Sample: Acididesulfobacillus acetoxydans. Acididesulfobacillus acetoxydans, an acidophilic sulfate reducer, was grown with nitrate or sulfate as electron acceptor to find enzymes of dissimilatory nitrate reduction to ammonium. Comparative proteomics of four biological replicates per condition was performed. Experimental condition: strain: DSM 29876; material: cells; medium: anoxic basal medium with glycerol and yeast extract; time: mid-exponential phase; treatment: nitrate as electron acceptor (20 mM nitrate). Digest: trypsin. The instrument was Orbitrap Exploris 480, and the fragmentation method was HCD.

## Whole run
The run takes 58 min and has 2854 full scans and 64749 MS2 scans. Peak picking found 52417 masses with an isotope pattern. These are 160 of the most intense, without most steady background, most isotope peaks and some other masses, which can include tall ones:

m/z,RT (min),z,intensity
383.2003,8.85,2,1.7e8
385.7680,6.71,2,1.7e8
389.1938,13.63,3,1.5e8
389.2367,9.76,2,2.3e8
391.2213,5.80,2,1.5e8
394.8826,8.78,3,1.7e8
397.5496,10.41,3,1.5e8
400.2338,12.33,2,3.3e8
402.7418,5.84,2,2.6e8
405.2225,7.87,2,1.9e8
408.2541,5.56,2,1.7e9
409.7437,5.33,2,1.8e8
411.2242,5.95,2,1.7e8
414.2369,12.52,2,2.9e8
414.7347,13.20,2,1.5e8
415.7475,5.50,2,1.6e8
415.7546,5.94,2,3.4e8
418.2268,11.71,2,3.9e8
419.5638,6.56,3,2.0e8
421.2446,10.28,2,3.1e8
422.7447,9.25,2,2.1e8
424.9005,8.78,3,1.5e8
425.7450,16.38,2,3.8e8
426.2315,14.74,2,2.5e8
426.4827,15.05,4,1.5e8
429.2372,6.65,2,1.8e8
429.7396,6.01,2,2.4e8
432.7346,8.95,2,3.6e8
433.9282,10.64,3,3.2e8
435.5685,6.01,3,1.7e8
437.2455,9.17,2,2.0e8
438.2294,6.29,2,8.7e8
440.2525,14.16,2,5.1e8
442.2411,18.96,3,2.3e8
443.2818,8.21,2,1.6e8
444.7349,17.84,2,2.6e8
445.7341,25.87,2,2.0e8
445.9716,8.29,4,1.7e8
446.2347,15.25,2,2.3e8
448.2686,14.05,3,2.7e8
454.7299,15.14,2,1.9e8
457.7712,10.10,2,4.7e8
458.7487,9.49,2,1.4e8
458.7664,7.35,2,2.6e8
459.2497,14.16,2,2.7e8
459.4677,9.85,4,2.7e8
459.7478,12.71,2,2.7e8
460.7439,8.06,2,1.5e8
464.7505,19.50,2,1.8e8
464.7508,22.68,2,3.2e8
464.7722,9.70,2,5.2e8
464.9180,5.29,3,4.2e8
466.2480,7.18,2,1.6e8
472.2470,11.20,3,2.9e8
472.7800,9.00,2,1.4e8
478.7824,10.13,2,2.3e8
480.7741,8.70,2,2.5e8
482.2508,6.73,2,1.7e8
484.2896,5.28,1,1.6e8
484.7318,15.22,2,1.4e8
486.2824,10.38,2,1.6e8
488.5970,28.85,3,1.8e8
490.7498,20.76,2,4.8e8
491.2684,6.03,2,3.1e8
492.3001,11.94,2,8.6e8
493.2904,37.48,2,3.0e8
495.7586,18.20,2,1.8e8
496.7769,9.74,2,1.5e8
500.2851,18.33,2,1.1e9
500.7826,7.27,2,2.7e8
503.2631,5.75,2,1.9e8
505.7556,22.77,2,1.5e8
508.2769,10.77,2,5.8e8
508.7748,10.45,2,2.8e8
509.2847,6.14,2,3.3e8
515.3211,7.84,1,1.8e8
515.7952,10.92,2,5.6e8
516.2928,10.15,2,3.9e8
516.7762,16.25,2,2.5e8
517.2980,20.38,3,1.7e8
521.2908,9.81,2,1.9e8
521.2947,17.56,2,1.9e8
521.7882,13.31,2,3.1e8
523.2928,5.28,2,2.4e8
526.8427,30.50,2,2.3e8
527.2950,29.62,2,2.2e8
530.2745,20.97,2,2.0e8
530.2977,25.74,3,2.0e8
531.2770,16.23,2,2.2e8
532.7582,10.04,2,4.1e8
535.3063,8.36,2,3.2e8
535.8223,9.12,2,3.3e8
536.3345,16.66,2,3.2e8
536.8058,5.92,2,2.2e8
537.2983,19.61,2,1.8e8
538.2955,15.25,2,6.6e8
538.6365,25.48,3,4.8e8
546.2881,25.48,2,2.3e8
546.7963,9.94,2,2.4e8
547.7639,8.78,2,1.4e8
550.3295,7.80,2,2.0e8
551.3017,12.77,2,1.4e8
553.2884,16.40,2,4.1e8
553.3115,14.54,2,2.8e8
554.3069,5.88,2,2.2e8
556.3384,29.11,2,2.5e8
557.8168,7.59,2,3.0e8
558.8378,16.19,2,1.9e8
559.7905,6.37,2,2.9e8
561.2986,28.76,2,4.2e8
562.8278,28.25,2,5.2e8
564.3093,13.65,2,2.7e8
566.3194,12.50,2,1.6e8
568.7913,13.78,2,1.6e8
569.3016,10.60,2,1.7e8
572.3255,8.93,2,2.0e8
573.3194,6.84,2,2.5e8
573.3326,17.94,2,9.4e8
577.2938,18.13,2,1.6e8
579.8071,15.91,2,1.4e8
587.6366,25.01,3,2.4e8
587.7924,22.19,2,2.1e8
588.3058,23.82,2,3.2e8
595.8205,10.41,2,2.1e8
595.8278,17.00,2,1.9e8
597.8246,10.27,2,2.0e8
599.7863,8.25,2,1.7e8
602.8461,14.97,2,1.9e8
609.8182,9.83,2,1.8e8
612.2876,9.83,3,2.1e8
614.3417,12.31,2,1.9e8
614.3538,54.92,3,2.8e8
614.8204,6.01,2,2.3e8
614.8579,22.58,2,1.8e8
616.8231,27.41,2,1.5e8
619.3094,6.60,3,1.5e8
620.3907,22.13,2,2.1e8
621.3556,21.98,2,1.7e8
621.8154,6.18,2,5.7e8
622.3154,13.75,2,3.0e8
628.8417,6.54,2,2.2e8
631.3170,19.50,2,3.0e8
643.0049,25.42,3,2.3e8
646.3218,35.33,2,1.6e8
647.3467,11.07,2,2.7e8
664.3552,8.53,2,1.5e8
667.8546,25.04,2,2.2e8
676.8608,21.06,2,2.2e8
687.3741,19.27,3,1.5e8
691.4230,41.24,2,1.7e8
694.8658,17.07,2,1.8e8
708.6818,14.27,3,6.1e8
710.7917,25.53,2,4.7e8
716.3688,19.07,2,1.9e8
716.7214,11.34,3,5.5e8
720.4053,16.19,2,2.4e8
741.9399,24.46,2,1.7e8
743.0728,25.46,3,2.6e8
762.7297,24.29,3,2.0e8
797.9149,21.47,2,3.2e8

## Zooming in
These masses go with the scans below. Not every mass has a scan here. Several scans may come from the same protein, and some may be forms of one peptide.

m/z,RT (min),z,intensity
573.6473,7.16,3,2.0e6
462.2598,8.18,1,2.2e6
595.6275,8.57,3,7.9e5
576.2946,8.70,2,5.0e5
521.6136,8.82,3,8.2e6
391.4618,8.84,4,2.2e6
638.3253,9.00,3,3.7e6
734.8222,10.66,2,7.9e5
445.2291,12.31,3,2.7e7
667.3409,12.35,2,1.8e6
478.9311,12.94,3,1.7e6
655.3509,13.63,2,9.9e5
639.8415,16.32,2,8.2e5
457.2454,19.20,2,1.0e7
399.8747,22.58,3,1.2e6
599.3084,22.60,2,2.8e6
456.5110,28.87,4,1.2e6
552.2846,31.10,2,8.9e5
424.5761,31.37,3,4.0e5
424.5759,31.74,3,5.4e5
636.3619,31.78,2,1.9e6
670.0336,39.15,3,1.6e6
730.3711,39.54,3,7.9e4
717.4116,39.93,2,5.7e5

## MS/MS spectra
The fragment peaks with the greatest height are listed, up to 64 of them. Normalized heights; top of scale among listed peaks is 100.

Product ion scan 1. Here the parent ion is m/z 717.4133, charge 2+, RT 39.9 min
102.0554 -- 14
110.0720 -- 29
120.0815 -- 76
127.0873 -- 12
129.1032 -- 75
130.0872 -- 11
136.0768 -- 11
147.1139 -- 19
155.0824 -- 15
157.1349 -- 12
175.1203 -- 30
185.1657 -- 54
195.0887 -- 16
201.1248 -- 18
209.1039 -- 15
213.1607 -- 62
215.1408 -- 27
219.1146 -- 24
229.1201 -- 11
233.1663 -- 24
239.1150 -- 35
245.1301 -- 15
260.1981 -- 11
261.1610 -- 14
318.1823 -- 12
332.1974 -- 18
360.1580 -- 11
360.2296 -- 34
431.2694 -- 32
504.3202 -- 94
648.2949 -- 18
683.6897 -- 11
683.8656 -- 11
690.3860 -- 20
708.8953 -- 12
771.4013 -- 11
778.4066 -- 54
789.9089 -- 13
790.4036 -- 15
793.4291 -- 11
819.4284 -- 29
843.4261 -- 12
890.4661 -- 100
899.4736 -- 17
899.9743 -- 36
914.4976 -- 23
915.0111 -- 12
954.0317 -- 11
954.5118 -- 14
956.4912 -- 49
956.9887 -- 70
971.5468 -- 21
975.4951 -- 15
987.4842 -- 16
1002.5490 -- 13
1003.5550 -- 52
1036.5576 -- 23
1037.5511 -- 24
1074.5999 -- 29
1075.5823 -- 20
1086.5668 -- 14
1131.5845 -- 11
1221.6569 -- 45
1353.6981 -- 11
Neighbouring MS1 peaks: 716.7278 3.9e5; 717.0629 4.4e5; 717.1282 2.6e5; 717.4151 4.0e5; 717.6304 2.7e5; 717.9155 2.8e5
Annotated peaks: 147.1139 -> y1 +K, 260.1981 -> y2 +I, 504.3202 -> y4 +PF, 690.3860 -> y6 +AD, 819.4284 -> y7 +E, 890.4661 -> y8 +A, 1003.5550 -> y9 +I, 1221.6569 -> y11 +FA, 213.1607 -> b2 +IV, 360.2296 -> b3 +F, 431.2694 -> b4 +A, 129.1032 -> y1-H2O, 130.0872 -> y1-NH3, 185.1657 -> a2, 708.8953 -> prec-NH3^2+, 219.1146 -> int FA, 233.1663 -> int FI-CO, 245.1301 -> int PF, 261.1610 -> int FI, 318.1823 -> int VFA, 332.1974 -> int FAI, 360.1580 -> int DPF, 102.0554 -> imm(E), 120.0815 -> imm(F)
Suggested sequence: IVFAIAEADPFIK (0.99)
Protein: Glycogen synthase (glgA, A0A8S0X0U8)

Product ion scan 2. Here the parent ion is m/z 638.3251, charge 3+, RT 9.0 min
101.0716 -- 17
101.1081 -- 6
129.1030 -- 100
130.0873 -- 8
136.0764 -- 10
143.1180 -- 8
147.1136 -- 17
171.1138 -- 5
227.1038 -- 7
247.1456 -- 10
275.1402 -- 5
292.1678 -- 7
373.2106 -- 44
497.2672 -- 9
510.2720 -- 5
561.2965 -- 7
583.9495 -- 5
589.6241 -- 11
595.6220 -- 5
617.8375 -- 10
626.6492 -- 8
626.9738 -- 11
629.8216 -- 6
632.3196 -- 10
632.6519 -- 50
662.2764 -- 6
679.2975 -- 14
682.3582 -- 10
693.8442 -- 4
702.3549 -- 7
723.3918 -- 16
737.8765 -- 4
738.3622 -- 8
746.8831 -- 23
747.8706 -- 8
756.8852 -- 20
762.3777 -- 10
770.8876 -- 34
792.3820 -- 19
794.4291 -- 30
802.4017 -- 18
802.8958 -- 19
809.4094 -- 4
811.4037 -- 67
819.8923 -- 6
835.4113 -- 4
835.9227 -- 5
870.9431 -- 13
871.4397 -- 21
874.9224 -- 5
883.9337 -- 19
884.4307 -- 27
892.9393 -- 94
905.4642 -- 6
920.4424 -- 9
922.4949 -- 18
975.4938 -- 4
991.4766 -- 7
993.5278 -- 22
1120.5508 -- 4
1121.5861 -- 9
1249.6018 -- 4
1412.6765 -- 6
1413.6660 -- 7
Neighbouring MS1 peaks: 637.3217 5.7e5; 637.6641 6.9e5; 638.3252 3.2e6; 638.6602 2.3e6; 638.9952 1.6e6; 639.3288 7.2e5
Annotated peaks: 147.1136 -> y1 +K, 373.2106 -> y3 +PE, 510.2720 -> y4 +H, 723.3918 -> y6 +GR, 794.4291 -> y7 +A, 922.4949 -> y8 +Q, 993.5278 -> y9 +A, 497.2672 -> y9^2+, 1121.5861 -> y10 +Q, 561.2965 -> y10^2+, 617.8375 -> y11^2+ +L, 682.3582 -> y12^2+ +E, 746.8831 -> y13^2+ +E, 811.4037 -> y14^2+ +E, 892.9393 -> y15^2+ +Y, 292.1678 -> b2 +KY, 679.2975 -> b5 +EEE, 792.3820 -> b6 +L, 920.4424 -> b7 +Q, 991.4766 -> b8 +A, 702.3549 -> b12^2+, 770.8876 -> b13^2+ +H, 883.9337 -> b15^2+ +PE, 129.1030 -> y1-H2O, 130.0873 -> y1-NH3, 905.4642 -> y8-NH3, 737.8765 -> y13-H2O^2+, 738.3622 -> y13-NH3^2+, 802.4017 -> y14-H2O^2+, 802.8958 -> y14-NH3^2+, 884.4307 -> y15-NH3^2+, 275.1402 -> b2-NH3, 662.2764 -> b5-NH3, 693.8442 -> b12-NH3^2+, 762.3777 -> b13-NH3^2+, 874.9224 -> b15-H2O^2+, 101.1081 -> a1, 632.3196 -> prec-H2O^3+, 632.6519 -> prec-NH3^3+, 227.1038 -> int PE, 101.0716 -> imm(Q), 136.0764 -> imm(Y)
Suggested sequence: KYEEELQAQAGRHPEK (0.99)
Protein: Glycogen synthase (glgA, A0A8S0X0U8)

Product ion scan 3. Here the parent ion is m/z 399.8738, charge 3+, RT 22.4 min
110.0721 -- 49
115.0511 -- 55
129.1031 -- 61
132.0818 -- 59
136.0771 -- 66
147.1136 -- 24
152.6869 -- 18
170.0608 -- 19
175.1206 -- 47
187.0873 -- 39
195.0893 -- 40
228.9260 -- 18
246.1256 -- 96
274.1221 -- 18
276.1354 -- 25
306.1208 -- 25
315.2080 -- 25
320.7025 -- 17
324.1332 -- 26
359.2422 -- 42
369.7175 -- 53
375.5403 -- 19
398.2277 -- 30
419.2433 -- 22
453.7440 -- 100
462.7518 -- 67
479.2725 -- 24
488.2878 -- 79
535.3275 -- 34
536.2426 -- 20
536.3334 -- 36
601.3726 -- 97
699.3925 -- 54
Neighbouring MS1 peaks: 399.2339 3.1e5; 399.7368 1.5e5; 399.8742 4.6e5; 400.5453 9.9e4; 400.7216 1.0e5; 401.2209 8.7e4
Annotated peaks: 175.1206 -> y1 +R, 359.2422 -> y3 +AL, 488.2878 -> y4 +E, 601.3726 -> y5 +L, 369.7175 -> y6^2+ +H, 398.2277 -> y7^2+ +G, 462.7518 -> y8^2+ +E, 274.1221 -> b2 +SW, 453.7440 -> y8-H2O^2+, 246.1256 -> a2, 195.0893 -> int GH, 306.1208 -> int EGH-H2O, 324.1332 -> int EGH, 110.0721 -> imm(H)
Suggested sequence: SWEGHLEALR (0.99)
Protein: Phosphoprotein phosphatase (DEACI_0836, A0A8S0Y458)

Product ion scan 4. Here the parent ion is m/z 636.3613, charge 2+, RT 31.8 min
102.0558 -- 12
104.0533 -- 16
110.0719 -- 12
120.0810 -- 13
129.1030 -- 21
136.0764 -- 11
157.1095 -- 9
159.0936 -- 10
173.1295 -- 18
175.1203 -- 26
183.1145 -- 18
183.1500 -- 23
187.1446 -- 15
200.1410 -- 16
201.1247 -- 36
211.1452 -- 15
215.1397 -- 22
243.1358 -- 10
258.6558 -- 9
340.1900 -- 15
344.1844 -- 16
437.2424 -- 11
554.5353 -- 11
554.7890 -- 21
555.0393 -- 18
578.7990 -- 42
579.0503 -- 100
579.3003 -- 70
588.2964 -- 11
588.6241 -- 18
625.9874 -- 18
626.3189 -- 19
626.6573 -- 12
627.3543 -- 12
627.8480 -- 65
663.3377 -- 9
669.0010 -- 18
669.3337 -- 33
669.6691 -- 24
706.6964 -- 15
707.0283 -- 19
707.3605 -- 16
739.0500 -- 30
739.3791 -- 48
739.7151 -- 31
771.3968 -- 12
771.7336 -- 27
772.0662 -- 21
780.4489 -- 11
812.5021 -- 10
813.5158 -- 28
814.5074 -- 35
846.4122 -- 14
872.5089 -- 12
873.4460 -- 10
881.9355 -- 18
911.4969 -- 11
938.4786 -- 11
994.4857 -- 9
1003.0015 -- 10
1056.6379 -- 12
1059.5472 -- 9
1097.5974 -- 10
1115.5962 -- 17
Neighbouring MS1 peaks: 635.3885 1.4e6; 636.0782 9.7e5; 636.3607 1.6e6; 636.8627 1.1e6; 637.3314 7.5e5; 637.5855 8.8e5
Annotated peaks: 175.1203 -> y1 +R, 872.5089 -> y8, 1115.5962 -> y10 +GW, 780.4489 -> b7, 911.4969 -> b8 +M, 1097.5974 -> b10 +VS, 157.1095 -> y1-H2O, 627.3543 -> prec-H2O^2+, 627.8480 -> prec-NH3^2+, 104.0533 -> imm(M), 159.0936 -> imm(W)
Suggested sequence: RGWPLLGMVSR (0.90)
Protein: Glycogen synthase (glgA, A0A8S0X0U8)

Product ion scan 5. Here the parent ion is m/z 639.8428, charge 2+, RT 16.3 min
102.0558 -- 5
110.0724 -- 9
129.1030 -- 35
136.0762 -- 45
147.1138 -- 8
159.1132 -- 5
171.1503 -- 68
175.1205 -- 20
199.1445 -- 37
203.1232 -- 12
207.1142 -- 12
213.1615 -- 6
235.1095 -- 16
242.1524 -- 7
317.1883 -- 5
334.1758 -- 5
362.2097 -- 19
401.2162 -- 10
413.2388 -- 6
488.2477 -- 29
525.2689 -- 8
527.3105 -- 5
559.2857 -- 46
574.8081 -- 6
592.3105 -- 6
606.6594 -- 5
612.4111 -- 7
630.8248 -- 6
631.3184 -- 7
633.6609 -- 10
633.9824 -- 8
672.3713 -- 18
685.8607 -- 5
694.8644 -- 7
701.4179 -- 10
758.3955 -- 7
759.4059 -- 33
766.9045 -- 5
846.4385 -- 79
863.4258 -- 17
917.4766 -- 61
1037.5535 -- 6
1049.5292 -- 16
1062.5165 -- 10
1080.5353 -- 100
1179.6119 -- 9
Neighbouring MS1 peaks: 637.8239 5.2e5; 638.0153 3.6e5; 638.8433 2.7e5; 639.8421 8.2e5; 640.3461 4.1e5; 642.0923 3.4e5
Annotated peaks: 175.1205 -> y1 +R, 401.2162 -> y3 +PE, 488.2477 -> y4 +S, 559.2857 -> y5 +A, 672.3713 -> y6 +L, 759.4059 -> y7 +S, 846.4385 -> y8 +S, 917.4766 -> y9 +A, 1080.5353 -> y10 +Y, 1179.6119 -> y11 +V, 199.1445 -> b2 +VV, 362.2097 -> b3 +Y, 1062.5165 -> y10-H2O, 171.1503 -> a2, 631.3184 -> prec-NH3^2+, 207.1142 -> int YA-CO, 235.1095 -> int YA, 334.1758 -> int VYA, 102.0558 -> imm(E), 136.0762 -> imm(Y)
Suggested sequence: VVYASSLASPER (0.99)
Protein: Phosphoprotein phosphatase (DEACI_0836, A0A8S0Y458)

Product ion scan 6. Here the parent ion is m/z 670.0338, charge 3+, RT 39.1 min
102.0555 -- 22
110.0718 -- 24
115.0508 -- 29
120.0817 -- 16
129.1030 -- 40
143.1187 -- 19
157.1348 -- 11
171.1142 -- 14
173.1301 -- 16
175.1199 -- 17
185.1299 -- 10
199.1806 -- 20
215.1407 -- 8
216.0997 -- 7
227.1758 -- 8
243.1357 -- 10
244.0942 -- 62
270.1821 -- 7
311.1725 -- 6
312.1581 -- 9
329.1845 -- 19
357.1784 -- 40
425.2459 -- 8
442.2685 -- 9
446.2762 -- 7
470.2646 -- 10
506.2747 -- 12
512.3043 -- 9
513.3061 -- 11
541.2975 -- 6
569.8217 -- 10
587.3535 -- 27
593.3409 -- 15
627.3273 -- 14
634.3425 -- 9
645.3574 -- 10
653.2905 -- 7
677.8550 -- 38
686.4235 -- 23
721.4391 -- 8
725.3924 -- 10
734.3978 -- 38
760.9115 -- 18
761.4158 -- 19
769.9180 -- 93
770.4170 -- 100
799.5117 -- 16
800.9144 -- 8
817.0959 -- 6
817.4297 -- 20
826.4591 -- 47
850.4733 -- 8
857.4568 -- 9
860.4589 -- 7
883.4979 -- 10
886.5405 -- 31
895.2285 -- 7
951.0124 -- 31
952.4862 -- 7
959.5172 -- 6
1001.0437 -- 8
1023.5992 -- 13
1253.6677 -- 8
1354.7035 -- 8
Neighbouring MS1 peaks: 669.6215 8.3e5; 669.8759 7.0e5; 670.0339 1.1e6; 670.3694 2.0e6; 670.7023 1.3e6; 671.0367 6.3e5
Annotated peaks: 175.1199 -> y1 +R, 587.3535 -> y5, 686.4235 -> y6 +V, 799.5117 -> y7 +L, 886.5405 -> y8 +S, 1023.5992 -> y9 +H, 512.3043 -> y9^2+, 569.8217 -> y10^2+ +D, 627.3273 -> y11^2+ +D, 1354.7035 -> y12 +T, 677.8550 -> y12^2+, 734.3978 -> y13^2+ +L, 769.9180 -> y14^2+ +A, 826.4591 -> y15^2+ +I, 115.0508 -> b2 +GG, 244.0942 -> b3 +E, 357.1784 -> b4 +L, 470.2646 -> b5 +I, 541.2975 -> b6 +A, 513.3061 -> y4-NH3, 725.3924 -> y13-H2O^2+, 760.9115 -> y14-H2O^2+, 216.0997 -> a3, 329.1845 -> a4, 442.2685 -> a5, 157.1348 -> int IA-CO, 185.1299 -> int IA, 199.1806 -> int LI-CO, 215.1407 -> int LT, 227.1758 -> int LI, 243.1357 -> int EL, 102.0555 -> imm(E), 110.0718 -> imm(H), 761.4158 -> y14-H2O^2+ 13C, 770.4170 -> y14^2+ 13C
Suggested sequence: GGELIALTDDHSLVGELLR (0.99)
Protein: Phosphoprotein phosphatase (DEACI_0836, A0A8S0Y458)
Further peaks fit a co-eluting peptide: VGLKDVFGESGRPQELLEKFGLTR (4+), giving 270.1821 -> b3, 446.2762 -> y4, 593.3409 -> y5, 721.4391 -> y6

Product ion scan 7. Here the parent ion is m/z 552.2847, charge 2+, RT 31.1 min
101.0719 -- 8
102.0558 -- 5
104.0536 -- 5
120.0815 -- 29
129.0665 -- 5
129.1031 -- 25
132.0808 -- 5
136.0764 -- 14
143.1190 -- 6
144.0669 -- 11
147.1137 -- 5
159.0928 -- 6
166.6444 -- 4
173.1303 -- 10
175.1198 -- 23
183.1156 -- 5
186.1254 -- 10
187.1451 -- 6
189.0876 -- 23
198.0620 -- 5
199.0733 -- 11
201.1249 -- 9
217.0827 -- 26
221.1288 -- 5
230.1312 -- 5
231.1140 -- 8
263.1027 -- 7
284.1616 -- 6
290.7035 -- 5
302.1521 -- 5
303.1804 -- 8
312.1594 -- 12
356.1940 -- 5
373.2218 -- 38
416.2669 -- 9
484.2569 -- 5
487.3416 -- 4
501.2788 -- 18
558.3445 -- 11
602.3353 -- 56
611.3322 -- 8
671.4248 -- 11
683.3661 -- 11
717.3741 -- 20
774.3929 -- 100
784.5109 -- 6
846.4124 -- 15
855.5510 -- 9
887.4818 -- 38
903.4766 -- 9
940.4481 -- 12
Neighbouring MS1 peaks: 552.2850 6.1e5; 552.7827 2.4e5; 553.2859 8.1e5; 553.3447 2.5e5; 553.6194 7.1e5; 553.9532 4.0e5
Annotated peaks: 175.1198 -> y1 +R, 303.1804 -> y2 +Q, 416.2669 -> y3 +L, 602.3353 -> y4 +W, 717.3741 -> y5 +D, 774.3929 -> y6 +G, 887.4818 -> y7 +L, 217.0827 -> b2 +DT, 199.0733 -> b2-H2O, 312.1594 -> b3-H2O, 189.0876 -> a2, 101.0719 -> imm(Q), 159.0928 -> imm(W)
Suggested sequence: DTLGDWLQR (0.90)
Protein: Phosphoprotein phosphatase (DEACI_0836, A0A8S0Y458)

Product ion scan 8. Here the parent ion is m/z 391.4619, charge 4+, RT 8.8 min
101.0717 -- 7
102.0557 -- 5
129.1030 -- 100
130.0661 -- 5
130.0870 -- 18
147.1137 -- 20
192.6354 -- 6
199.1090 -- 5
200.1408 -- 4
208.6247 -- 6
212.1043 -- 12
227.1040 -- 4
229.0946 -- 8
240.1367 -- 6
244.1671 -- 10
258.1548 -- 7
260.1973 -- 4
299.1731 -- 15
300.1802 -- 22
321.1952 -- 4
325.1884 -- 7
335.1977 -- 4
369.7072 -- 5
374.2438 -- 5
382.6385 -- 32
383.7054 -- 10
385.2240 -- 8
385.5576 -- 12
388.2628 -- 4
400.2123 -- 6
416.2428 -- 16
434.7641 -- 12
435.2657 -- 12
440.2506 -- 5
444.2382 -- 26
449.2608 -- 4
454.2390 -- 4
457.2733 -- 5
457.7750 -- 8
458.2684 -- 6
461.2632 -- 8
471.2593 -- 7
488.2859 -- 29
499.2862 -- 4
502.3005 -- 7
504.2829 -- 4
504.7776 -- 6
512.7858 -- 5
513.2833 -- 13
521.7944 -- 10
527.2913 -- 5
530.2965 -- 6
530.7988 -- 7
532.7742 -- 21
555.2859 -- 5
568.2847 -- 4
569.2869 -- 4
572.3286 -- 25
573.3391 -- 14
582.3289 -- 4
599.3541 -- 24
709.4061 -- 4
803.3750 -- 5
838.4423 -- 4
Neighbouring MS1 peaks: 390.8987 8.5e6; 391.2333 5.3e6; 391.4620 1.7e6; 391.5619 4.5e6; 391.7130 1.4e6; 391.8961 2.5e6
Annotated peaks: 147.1137 -> y1 +K, 244.1671 -> y2 +P, 709.4061 -> y6, 838.4423 -> y7 +E, 532.7742 -> y9^2+ +PE, 299.1731 -> b3 +LGQ, 499.2862 -> b5 +IS, 129.1030 -> y1-H2O, 130.0870 -> y1-NH3, 101.0717 -> imm(Q), 102.0557 -> imm(E)
Suggested sequence: LGQISPEEAEKHPK (0.90)
Protein: Phosphoprotein phosphatase (DEACI_0836, A0A8S0Y458)

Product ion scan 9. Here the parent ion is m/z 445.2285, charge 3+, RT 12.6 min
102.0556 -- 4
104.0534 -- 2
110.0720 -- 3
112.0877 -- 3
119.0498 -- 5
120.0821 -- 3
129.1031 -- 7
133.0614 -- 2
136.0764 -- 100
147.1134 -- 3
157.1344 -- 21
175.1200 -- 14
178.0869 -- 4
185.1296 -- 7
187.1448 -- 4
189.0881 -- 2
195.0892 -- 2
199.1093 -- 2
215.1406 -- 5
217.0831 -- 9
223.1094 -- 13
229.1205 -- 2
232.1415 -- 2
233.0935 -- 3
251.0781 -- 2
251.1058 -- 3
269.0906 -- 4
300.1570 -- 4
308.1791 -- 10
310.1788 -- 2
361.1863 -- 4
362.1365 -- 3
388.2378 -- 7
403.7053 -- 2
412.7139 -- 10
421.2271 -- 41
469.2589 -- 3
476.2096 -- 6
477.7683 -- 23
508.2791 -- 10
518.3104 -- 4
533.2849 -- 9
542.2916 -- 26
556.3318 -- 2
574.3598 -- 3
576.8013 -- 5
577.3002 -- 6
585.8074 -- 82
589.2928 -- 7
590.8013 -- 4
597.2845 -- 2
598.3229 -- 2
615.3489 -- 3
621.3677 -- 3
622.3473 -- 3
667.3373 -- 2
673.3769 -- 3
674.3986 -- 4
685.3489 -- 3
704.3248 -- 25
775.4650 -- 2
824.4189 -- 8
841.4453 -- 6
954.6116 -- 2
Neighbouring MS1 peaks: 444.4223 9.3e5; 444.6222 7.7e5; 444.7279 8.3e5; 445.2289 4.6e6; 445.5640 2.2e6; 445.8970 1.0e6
Annotated peaks: 175.1200 -> y1 +R, 615.3489 -> y4 +HFR, 308.1791 -> y4^2+, 841.4453 -> y6 +PE, 421.2271 -> y6^2+, 477.7683 -> y7^2+ +I, 542.2916 -> y8^2+ +E, 585.8074 -> y9^2+ +S, 251.1058 -> b2 +YS, 598.3229 -> y4-NH3, 824.4189 -> y6-NH3, 412.7139 -> y6-NH3^2+, 469.2589 -> y7-NH3^2+, 533.2849 -> y8-H2O^2+, 576.8013 -> y9-H2O^2+, 577.3002 -> y9-NH3^2+, 233.0935 -> b2-H2O, 362.1365 -> b3-H2O, 223.1094 -> a2, 667.3373 -> prec^2+, 189.0881 -> int SE-CO, 217.0831 -> int SE, 102.0556 -> imm(E), 110.0720 -> imm(H), 112.0877 -> imm(R-NH3), 120.0821 -> imm(F), 136.0764 -> imm(Y)
Suggested sequence: YSEIPEHFRR (0.99)
Protein: Glycogen synthase (glgA, A0A8S0X0U8)

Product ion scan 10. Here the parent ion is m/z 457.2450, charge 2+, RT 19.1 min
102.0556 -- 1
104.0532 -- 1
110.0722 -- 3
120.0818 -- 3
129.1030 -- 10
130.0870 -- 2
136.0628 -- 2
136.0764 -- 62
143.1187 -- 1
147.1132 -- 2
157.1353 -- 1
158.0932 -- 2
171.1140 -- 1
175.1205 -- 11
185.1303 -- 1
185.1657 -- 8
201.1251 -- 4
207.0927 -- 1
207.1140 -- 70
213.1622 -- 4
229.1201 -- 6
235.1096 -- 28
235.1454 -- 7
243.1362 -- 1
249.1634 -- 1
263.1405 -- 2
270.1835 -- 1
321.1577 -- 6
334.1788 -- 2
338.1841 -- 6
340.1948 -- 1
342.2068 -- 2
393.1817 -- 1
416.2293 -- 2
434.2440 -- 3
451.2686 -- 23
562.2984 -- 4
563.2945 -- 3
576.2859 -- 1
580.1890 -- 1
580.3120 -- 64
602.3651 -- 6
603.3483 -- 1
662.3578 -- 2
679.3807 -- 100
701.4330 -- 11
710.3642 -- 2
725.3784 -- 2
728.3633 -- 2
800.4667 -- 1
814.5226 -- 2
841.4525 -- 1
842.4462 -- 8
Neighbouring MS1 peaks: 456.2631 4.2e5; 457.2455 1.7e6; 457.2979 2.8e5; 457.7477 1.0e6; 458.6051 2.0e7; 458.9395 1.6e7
Annotated peaks: 175.1205 -> y1 +R, 338.1841 -> y2 +Y, 451.2686 -> y3 +L, 580.3120 -> y4 +E, 679.3807 -> y5 +V, 340.1948 -> y5^2+, 842.4462 -> y6 +Y, 235.1096 -> b2 +AY, 334.1788 -> b3 +V, 158.0932 -> y1-NH3, 321.1577 -> y2-NH3, 434.2440 -> y3-NH3, 562.2984 -> y4-H2O, 662.3578 -> y5-NH3, 207.1140 -> a2, 201.1251 -> int VE-CO, 229.1201 -> int VE, 235.1454 -> int YV-CO, 243.1362 -> int EL, 263.1405 -> int YV, 342.2068 -> int VEL, 102.0556 -> imm(E), 136.0764 -> imm(Y)
Suggested sequence: AYVELYR (0.99)
Protein: Glycogen synthase (glgA, A0A8S0X0U8)

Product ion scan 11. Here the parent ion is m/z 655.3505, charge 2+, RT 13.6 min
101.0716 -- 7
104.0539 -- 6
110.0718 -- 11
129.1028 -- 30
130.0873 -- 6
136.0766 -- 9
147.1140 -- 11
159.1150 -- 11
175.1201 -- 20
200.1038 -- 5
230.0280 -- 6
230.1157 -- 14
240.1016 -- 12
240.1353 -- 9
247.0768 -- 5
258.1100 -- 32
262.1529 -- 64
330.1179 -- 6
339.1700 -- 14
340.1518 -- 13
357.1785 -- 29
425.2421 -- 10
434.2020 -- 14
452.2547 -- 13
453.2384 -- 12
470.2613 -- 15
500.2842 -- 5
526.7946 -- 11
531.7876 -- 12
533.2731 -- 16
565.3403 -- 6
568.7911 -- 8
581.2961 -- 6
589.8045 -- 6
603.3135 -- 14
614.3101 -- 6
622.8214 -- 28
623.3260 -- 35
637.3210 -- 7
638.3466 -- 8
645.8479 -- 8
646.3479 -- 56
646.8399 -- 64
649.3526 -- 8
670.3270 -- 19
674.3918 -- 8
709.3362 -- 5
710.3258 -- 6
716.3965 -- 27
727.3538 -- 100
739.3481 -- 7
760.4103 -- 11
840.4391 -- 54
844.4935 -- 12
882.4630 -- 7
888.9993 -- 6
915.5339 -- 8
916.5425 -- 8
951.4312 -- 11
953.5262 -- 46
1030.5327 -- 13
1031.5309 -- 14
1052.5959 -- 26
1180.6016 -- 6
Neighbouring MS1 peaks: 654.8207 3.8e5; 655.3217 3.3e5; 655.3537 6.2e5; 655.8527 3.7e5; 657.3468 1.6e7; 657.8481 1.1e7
Annotated peaks: 175.1201 -> y1 +R, 262.1529 -> y2 +S, 434.2020 -> y4 +GD, 533.2731 -> y5 +V, 670.3270 -> y6 +H, 727.3538 -> y7 +G, 840.4391 -> y8 +I, 953.5262 -> y9 +L, 1052.5959 -> y10 +V, 526.7946 -> y10^2+, 258.1100 -> b2 +QE, 357.1785 -> b3 +V, 470.2613 -> b4 +L, 709.3362 -> y7-H2O, 710.3258 -> y7-NH3, 240.1016 -> b2-H2O, 339.1700 -> b3-H2O, 340.1518 -> b3-NH3, 452.2547 -> b4-H2O, 453.2384 -> b4-NH3, 565.3403 -> b5-H2O, 760.4103 -> b7-NH3, 1030.5327 -> b10-H2O, 1031.5309 -> b10-NH3, 101.0716 -> a1, 230.1157 -> a2, 646.3479 -> prec-H2O^2+, 646.8399 -> prec-NH3^2+, 110.0718 -> imm(H)
Suggested sequence: QEVLIGHVGDSR (0.99)
Protein: Phosphoprotein phosphatase (DEACI_0836, A0A8S0Y458)

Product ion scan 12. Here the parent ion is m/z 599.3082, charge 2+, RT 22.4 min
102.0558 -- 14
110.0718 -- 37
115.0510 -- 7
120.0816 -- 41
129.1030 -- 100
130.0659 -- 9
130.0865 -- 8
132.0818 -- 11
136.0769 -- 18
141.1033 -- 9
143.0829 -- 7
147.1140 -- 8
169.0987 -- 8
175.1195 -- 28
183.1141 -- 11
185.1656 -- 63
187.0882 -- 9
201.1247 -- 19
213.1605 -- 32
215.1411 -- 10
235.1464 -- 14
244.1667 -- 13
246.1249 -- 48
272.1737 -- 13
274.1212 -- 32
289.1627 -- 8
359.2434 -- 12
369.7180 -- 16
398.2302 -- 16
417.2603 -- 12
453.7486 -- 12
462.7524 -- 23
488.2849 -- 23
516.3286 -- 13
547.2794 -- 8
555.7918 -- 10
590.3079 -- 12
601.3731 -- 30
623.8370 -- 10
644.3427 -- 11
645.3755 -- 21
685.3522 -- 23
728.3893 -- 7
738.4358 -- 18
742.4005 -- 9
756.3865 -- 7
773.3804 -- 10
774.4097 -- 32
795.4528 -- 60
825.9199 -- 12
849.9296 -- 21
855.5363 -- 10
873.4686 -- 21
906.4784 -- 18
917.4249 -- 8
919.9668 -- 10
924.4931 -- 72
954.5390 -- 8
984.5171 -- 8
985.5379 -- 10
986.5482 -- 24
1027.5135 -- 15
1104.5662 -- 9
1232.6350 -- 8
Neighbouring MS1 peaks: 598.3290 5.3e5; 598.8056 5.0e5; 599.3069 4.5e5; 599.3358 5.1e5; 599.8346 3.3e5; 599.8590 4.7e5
Same neutral mass as scan 3, in a different charge state and at about the same time. Recurring here: that scan's b2, y1, y3, y4, y5, y6^2+, y7^2+ and y8^2+.
Annotated peaks: 175.1195 -> y1 +R, 359.2434 -> y3 +AL, 488.2849 -> y4 +E, 601.3731 -> y5 +L, 738.4358 -> y6 +H, 369.7180 -> y6^2+, 795.4528 -> y7 +G, 398.2302 -> y7^2+, 924.4931 -> y8 +E, 462.7524 -> y8^2+, 555.7918 -> y9^2+ +W, 274.1212 -> b2 +SW, 906.4784 -> y8-H2O, 453.7486 -> y8-H2O^2+, 547.2794 -> y9-NH3^2+, 246.1249 -> a2, 590.3079 -> prec-H2O^2+, 102.0558 -> imm(E), 110.0718 -> imm(H)
Suggested sequence: SWEGHLEALR (0.99)
Protein: Phosphoprotein phosphatase (DEACI_0836, A0A8S0Y458)
Further peaks fit a co-eluting peptide: VLKELITDLHQGSSVEEVKNR (4+), giving 213.1605 -> b2, 289.1627 -> y2, 417.2603 -> y3, 516.3286 -> y4, 645.3755 -> y5, 1104.5662 -> y10, 1232.6350 -> y11

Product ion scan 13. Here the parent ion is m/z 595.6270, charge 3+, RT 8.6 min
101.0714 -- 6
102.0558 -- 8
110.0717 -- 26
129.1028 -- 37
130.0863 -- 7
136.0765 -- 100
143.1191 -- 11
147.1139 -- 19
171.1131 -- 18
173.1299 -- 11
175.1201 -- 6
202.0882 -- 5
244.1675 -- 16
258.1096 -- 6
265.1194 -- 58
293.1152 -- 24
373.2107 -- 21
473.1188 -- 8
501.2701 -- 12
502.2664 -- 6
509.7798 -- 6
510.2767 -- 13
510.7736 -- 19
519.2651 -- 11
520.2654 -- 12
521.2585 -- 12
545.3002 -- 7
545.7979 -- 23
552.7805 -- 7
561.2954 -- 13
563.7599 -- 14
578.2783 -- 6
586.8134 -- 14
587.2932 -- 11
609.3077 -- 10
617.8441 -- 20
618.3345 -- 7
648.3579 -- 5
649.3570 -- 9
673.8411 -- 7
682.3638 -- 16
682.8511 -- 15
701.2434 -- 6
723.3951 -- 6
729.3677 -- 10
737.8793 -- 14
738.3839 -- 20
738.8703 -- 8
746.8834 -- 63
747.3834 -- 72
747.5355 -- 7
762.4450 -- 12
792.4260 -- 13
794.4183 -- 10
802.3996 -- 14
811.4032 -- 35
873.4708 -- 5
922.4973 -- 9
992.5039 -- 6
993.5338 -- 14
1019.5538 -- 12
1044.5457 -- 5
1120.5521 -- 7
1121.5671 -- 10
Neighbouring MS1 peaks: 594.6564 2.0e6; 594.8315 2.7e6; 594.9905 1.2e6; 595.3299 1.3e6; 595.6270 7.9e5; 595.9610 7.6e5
Relative to scan 2, this peptide measures about 128.09 Da lighter. Recurring here: that scan's y8, y9, y10, y10^2+, y11^2+, y12^2+, y13^2+ and y14^2+.
Annotated peaks: 147.1139 -> y1 +K, 373.2107 -> y3 +PE, 510.2767 -> y4 +H, 723.3951 -> y6 +GR, 794.4183 -> y7 +A, 922.4973 -> y8 +Q, 993.5338 -> y9 +A, 1121.5671 -> y10 +Q, 561.2954 -> y10^2+, 617.8441 -> y11^2+ +L, 682.3638 -> y12^2+ +E, 746.8834 -> y13^2+ +E, 811.4032 -> y14^2+ +E, 293.1152 -> b2 +YE, 129.1028 -> y1-H2O, 130.0863 -> y1-NH3, 648.3579 -> y5-H2O, 649.3570 -> y5-NH3, 552.7805 -> y10-NH3^2+, 673.8411 -> y12-NH3^2+, 737.8793 -> y13-H2O^2+, 738.3839 -> y13-NH3^2+, 802.3996 -> y14-H2O^2+, 265.1194 -> a2, 520.2654 -> int RHPE, 101.0714 -> imm(Q), 102.0558 -> imm(E), 110.0717 -> imm(H), 136.0765 -> imm(Y), 747.3834 -> y13^2+ 13C
Suggested sequence: YEEELQAQAGRHPEK (0.99)
Protein: Glycogen synthase (glgA, A0A8S0X0U8)

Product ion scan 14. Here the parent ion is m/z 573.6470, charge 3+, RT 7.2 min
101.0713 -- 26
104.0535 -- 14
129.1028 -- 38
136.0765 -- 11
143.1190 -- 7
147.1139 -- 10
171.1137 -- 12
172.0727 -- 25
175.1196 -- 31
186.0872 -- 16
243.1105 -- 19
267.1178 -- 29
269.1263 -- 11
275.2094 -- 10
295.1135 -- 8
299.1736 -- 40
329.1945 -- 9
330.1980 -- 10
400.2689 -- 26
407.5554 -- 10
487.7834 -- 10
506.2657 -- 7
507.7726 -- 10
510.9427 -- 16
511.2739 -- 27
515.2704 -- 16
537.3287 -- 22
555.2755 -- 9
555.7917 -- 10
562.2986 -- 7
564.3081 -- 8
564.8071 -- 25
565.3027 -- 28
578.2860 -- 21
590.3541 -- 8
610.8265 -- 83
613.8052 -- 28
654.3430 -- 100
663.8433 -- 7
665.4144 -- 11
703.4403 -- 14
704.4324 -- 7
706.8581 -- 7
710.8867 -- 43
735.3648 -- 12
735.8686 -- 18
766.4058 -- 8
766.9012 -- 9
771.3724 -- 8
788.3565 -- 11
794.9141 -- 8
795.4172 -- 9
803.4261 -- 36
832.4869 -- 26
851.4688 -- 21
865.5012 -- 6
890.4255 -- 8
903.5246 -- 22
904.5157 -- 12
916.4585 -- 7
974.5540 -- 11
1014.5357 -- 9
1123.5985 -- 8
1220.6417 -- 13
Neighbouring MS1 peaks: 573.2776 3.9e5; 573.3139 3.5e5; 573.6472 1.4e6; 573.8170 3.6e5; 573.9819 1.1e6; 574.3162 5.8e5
Compared with scan 8, this peptide measures about 156.10 Da heavier. The peaks in common include that scan's b3. Moved by the same mass, divided by the ion's charge: scan 8's y2 to 400.2689 (y3 here), y6 to 865.5012 (y7 here), y9^2+ to 610.8265 (y10^2+ here).
Annotated peaks: 175.1196 -> y1 +R, 400.2689 -> y3 +PK, 537.3287 -> y4 +H, 865.5012 -> y7 +AEK, 1123.5985 -> y9 +EE, 562.2986 -> y9^2+, 1220.6417 -> y10 +P, 610.8265 -> y10^2+, 654.3430 -> y11^2+ +S, 710.8867 -> y12^2+ +I, 803.4261 -> y14^2+ +GQ, 171.1137 -> b2 +LG, 299.1736 -> b3 +Q, 766.4058 -> y13-NH3^2+, 794.9141 -> y14-NH3^2+, 143.1190 -> a2, 186.0872 -> int GQ, 101.0713 -> imm(Q), 766.9012 -> y13-NH3^2+ 13C, 795.4172 -> y14-NH3^2+ 13C
Suggested sequence: LGQISPEEAEKHPKR (0.99)
Protein: Phosphoprotein phosphatase (DEACI_0836, A0A8S0Y458)
Further peaks fit a co-eluting peptide: GNAAELESVKK (2+), giving 147.1139 -> y1, 172.0727 -> b2, 243.1105 -> b3, 275.2094 -> y2, 590.3541 -> y5, 703.4403 -> y6, 832.4869 -> y7, 903.5246 -> y8, 974.5540 -> y9

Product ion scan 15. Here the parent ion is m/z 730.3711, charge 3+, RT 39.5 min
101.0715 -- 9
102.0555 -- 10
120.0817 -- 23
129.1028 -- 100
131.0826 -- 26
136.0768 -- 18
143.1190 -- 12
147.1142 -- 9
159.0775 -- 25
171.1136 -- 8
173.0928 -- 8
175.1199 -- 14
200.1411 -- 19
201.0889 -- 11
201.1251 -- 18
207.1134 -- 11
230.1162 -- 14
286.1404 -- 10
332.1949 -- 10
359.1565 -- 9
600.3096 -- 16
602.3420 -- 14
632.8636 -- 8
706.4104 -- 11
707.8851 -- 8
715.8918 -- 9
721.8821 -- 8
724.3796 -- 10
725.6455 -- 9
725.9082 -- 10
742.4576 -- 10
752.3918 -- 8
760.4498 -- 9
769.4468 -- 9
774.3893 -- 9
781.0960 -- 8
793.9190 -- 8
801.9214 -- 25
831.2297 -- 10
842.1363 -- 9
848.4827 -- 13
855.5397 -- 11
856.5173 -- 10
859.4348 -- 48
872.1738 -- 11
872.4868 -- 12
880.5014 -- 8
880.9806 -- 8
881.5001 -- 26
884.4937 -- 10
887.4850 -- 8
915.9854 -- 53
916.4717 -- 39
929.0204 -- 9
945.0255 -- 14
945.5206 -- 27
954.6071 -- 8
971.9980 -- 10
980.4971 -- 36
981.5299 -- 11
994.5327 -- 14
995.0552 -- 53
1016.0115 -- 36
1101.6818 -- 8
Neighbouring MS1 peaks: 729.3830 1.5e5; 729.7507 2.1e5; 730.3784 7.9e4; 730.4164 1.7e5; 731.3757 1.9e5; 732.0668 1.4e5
Against scan 7, this peptide measures about 1085.54 Da heavier. Shared peaks include scan 7's y1, y4, y6 and y7.
Annotated peaks: 175.1199 -> y1 +R, 602.3420 -> y4 +WLQ, 774.3893 -> y6 +GD, 887.4850 -> y7 +L, 801.9214 -> y13^2+, 859.4348 -> y14^2+ +D, 915.9854 -> y15^2+ +L, 980.4971 -> y16^2+ +E, 1016.0115 -> y17^2+ +A, 159.0775 -> b2 +SA, 230.1162 -> b3 +A, 359.1565 -> b4 +E, 971.9980 -> y16-NH3^2+, 131.0826 -> a2, 724.3796 -> prec-H2O^3+, 286.1404 -> int LGD, 101.0715 -> imm(Q), 102.0555 -> imm(E)
Suggested sequence: SAAELDTLERDTLGDWLQR (0.99)
Protein: Phosphoprotein phosphatase (DEACI_0836, A0A8S0Y458)

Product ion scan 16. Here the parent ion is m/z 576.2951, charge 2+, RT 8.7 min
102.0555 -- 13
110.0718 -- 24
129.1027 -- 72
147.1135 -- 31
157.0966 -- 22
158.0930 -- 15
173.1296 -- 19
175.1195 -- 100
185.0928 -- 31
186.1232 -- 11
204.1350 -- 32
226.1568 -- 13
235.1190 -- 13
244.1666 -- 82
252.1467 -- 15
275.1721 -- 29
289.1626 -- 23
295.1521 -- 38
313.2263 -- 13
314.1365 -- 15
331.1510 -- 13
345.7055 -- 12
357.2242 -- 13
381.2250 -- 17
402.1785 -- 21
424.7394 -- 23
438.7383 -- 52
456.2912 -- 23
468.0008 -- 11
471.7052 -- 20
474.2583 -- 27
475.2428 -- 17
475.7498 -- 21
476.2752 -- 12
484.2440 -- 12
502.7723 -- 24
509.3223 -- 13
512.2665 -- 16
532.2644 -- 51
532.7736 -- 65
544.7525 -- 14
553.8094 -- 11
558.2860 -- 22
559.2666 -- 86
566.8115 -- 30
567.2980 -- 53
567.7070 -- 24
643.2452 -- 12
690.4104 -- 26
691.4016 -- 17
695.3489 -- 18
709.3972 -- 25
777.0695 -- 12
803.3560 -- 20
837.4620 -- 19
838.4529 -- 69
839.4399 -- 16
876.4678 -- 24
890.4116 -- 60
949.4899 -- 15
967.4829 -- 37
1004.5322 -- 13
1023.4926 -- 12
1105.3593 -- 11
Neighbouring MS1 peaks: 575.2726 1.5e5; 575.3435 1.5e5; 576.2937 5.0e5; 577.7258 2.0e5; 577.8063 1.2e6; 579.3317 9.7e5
Compared with scan 8, the neutral mass is about 411.24 Da lighter. The peaks in common include scan 8's y1, y2, y6, y7 and y9^2+.
Annotated peaks: 147.1135 -> y1 +K, 244.1666 -> y2 +P, 381.2250 -> y3 +H, 509.3223 -> y4 +K, 709.3972 -> y6 +AE, 838.4529 -> y7 +E, 967.4829 -> y8 +E, 484.2440 -> y8^2+, 532.7736 -> y9^2+ +P, 185.0928 -> b2 +SP, 314.1365 -> b3 +E, 129.1027 -> y1-H2O, 226.1568 -> y2-H2O, 691.4016 -> y6-H2O, 949.4899 -> y8-H2O, 475.2428 -> y8-H2O^2+, 890.4116 -> b8-H2O, 157.0966 -> a2, 102.0555 -> imm(E), 110.0718 -> imm(H)
Suggested sequence: SPEEAEKHPK (0.99)
Protein: Phosphoprotein phosphatase (DEACI_0836, A0A8S0Y458)

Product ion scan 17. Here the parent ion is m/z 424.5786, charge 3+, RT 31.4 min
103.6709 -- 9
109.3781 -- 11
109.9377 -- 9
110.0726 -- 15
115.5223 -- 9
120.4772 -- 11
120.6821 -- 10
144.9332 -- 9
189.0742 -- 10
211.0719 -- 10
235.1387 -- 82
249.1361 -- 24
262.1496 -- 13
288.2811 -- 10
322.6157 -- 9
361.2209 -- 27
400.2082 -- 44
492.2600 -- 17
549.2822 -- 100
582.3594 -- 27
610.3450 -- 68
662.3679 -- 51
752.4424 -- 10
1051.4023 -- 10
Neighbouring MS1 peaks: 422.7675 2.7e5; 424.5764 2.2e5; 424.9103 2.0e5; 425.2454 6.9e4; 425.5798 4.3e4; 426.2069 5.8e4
Annotated peaks: 262.1496 -> y2 +SR, 361.2209 -> y3 +V, 492.2600 -> y4 +M, 549.2822 -> y5 +G, 662.3679 -> y6 +L, 400.2082 -> b3 +RGW, 249.1361 -> b4^2+ +P, 610.3450 -> b5 +L
Suggested sequence: RGWPLLGMVSR (0.90)
Protein: Glycogen synthase (glgA, A0A8S0X0U8)

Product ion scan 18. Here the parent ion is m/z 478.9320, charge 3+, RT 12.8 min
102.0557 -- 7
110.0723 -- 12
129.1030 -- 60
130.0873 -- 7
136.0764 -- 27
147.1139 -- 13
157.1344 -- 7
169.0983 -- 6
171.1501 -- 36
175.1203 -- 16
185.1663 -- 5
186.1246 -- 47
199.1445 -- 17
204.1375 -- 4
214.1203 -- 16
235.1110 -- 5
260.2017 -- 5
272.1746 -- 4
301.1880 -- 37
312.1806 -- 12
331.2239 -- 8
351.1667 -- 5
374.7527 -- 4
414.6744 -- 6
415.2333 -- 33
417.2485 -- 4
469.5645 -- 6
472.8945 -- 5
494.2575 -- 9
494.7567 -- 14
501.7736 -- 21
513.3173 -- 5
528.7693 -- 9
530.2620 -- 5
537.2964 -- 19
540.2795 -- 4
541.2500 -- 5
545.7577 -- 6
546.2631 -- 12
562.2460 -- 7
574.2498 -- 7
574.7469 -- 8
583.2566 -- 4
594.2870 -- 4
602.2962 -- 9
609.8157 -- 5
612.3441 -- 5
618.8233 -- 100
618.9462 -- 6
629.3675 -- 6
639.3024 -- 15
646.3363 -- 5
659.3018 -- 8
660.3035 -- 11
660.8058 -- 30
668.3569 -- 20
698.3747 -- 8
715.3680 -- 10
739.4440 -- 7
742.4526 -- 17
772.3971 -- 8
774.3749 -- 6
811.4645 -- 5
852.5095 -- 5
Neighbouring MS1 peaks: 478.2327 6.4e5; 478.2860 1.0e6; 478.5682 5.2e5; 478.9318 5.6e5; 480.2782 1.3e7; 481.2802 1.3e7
Annotated peaks: 175.1203 -> y1 +R, 331.2239 -> y2 +R, 501.7736 -> y9^2+, 537.2964 -> y10^2+ +A, 618.8233 -> y11^2+ +Y, 668.3569 -> y12^2+ +V, 199.1445 -> b2 +VV, 698.3747 -> y6-NH3, 528.7693 -> y10-NH3^2+, 609.8157 -> y11-H2O^2+, 415.2333 -> b4-H2O, 171.1501 -> a2, 102.0557 -> imm(E), 136.0764 -> imm(Y)
Suggested sequence: VVYASSLASPERR (0.99)
Protein: Phosphoprotein phosphatase (DEACI_0836, A0A8S0Y458)

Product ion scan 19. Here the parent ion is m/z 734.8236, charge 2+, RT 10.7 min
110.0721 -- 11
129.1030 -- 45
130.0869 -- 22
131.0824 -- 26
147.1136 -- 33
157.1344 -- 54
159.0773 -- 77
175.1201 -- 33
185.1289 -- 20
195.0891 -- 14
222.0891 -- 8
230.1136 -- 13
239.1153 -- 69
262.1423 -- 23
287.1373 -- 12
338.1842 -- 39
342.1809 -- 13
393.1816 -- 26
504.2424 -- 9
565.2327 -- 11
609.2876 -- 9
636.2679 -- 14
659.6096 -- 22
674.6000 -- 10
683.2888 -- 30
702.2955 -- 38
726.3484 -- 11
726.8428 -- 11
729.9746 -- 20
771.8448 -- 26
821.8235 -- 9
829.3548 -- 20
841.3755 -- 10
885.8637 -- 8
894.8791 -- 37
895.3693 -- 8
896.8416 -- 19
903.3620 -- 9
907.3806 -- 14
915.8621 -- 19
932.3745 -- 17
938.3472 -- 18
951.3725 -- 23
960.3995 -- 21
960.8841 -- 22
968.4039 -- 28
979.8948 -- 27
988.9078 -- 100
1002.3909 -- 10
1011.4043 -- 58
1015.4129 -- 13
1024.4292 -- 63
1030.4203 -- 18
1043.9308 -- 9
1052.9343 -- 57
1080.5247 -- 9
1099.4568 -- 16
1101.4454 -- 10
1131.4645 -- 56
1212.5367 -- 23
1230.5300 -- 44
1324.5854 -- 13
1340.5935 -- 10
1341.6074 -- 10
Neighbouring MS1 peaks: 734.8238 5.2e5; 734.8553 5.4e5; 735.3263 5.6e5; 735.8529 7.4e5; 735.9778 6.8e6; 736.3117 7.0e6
Annotated peaks: 175.1201 -> y1 +R, 504.2424 -> y4 +EAE, 968.4039 -> y8, 1131.4645 -> y9 +Y, 1230.5300 -> y10 +V, 239.1153 -> b2 +TH, 338.1842 -> b3 +V, 287.1373 -> y2-NH3, 951.3725 -> y8-NH3, 110.0721 -> imm(H)
Suggested sequence: THVYGEYDEAER (0.90)
Protein: Glycogen synthase (glgA, A0A8S0X0U8)

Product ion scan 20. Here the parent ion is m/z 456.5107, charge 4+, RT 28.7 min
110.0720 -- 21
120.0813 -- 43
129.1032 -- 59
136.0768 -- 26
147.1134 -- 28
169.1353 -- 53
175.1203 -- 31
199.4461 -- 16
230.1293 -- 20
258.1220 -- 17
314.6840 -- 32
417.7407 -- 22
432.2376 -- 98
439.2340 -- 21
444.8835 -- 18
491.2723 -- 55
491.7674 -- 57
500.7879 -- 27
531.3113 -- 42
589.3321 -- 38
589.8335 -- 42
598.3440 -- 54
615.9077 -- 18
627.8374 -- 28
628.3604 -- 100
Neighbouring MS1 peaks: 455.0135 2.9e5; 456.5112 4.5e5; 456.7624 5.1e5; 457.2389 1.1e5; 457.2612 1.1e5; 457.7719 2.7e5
Annotated peaks: 175.1203 -> y1 +R, 432.2376 -> y3 +AW, 531.3113 -> y4 +V, 628.3604 -> y5 +P, 314.6840 -> y5^2+, 598.3440 -> b10^2+, 258.1220 -> b2-H2O, 417.7407 -> b7-H2O^2+, 491.2723 -> b8-H2O^2+, 491.7674 -> b8-NH3^2+, 589.3321 -> b10-H2O^2+, 110.0720 -> imm(H), 120.0813 -> imm(F), 589.8335 -> b10-H2O^2+ 13C
Suggested sequence: QFKPITHFPVPVAWR (0.90)
Protein: Glycogen synthase (glgA, A0A8S0X0U8)

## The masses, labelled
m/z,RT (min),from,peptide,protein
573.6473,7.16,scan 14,LGQISPEEAEKHPKR,Phosphoprotein phosphatase (A0A8S0Y458)
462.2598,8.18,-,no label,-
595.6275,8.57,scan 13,YEEELQAQAGRHPEK,glgA
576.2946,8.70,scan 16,SPEEAEKHPK,Phosphoprotein phosphatase (A0A8S0Y458)
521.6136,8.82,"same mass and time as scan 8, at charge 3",LGQISPEEAEKHPK,Phosphoprotein phosphatase (A0A8S0Y458)
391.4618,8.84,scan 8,LGQISPEEAEKHPK,Phosphoprotein phosphatase (A0A8S0Y458)
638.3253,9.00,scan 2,KYEEELQAQAGRHPEK,glgA
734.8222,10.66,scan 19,THVYGEYDEAER,glgA
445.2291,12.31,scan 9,YSEIPEHFRR,glgA
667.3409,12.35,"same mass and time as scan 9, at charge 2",YSEIPEHFRR,glgA
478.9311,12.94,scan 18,VVYASSLASPERR,Phosphoprotein phosphatase (A0A8S0Y458)
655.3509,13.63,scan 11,QEVLIGHVGDSR,Phosphoprotein phosphatase (A0A8S0Y458)
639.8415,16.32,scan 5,VVYASSLASPER,Phosphoprotein phosphatase (A0A8S0Y458)
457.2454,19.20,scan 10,AYVELYR,glgA
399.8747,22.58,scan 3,SWEGHLEALR,Phosphoprotein phosphatase (A0A8S0Y458)
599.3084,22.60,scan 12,SWEGHLEALR,Phosphoprotein phosphatase (A0A8S0Y458)
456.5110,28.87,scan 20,QFKPITHFPVPVAWR,glgA
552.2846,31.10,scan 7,DTLGDWLQR,Phosphoprotein phosphatase (A0A8S0Y458)
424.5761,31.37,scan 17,RGWPLLGMVSR,glgA
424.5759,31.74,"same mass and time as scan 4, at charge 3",RGWPLLGMVSR,glgA
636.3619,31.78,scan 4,RGWPLLGMVSR,glgA
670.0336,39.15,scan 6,GGELIALTDDHSLVGELLR,Phosphoprotein phosphatase (A0A8S0Y458)
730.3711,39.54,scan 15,SAAELDTLERDTLGDWLQR,Phosphoprotein phosphatase (A0A8S0Y458)
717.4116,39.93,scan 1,IVFAIAEADPFIK,glgA

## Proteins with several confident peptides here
- Scans 1, 2, 4, 9, 10, 13, 17, 19 and 20: 8 peptides of Glycogen synthase (glgA, A0A8S0X0U8). These scans cover residues 3-15, 44-68, 96-107, 291-301, 334-349 and 467-473 of its 476 residues.
- Scans 3, 5, 6, 7, 8, 11, 12, 14, 15, 16 and 18: 10 peptides of Phosphoprotein phosphatase (DEACI_0836, A0A8S0Y458). These scans cover residues 55-73, 81-93, 107-118, 124-157 and 210-219 of its 239 residues.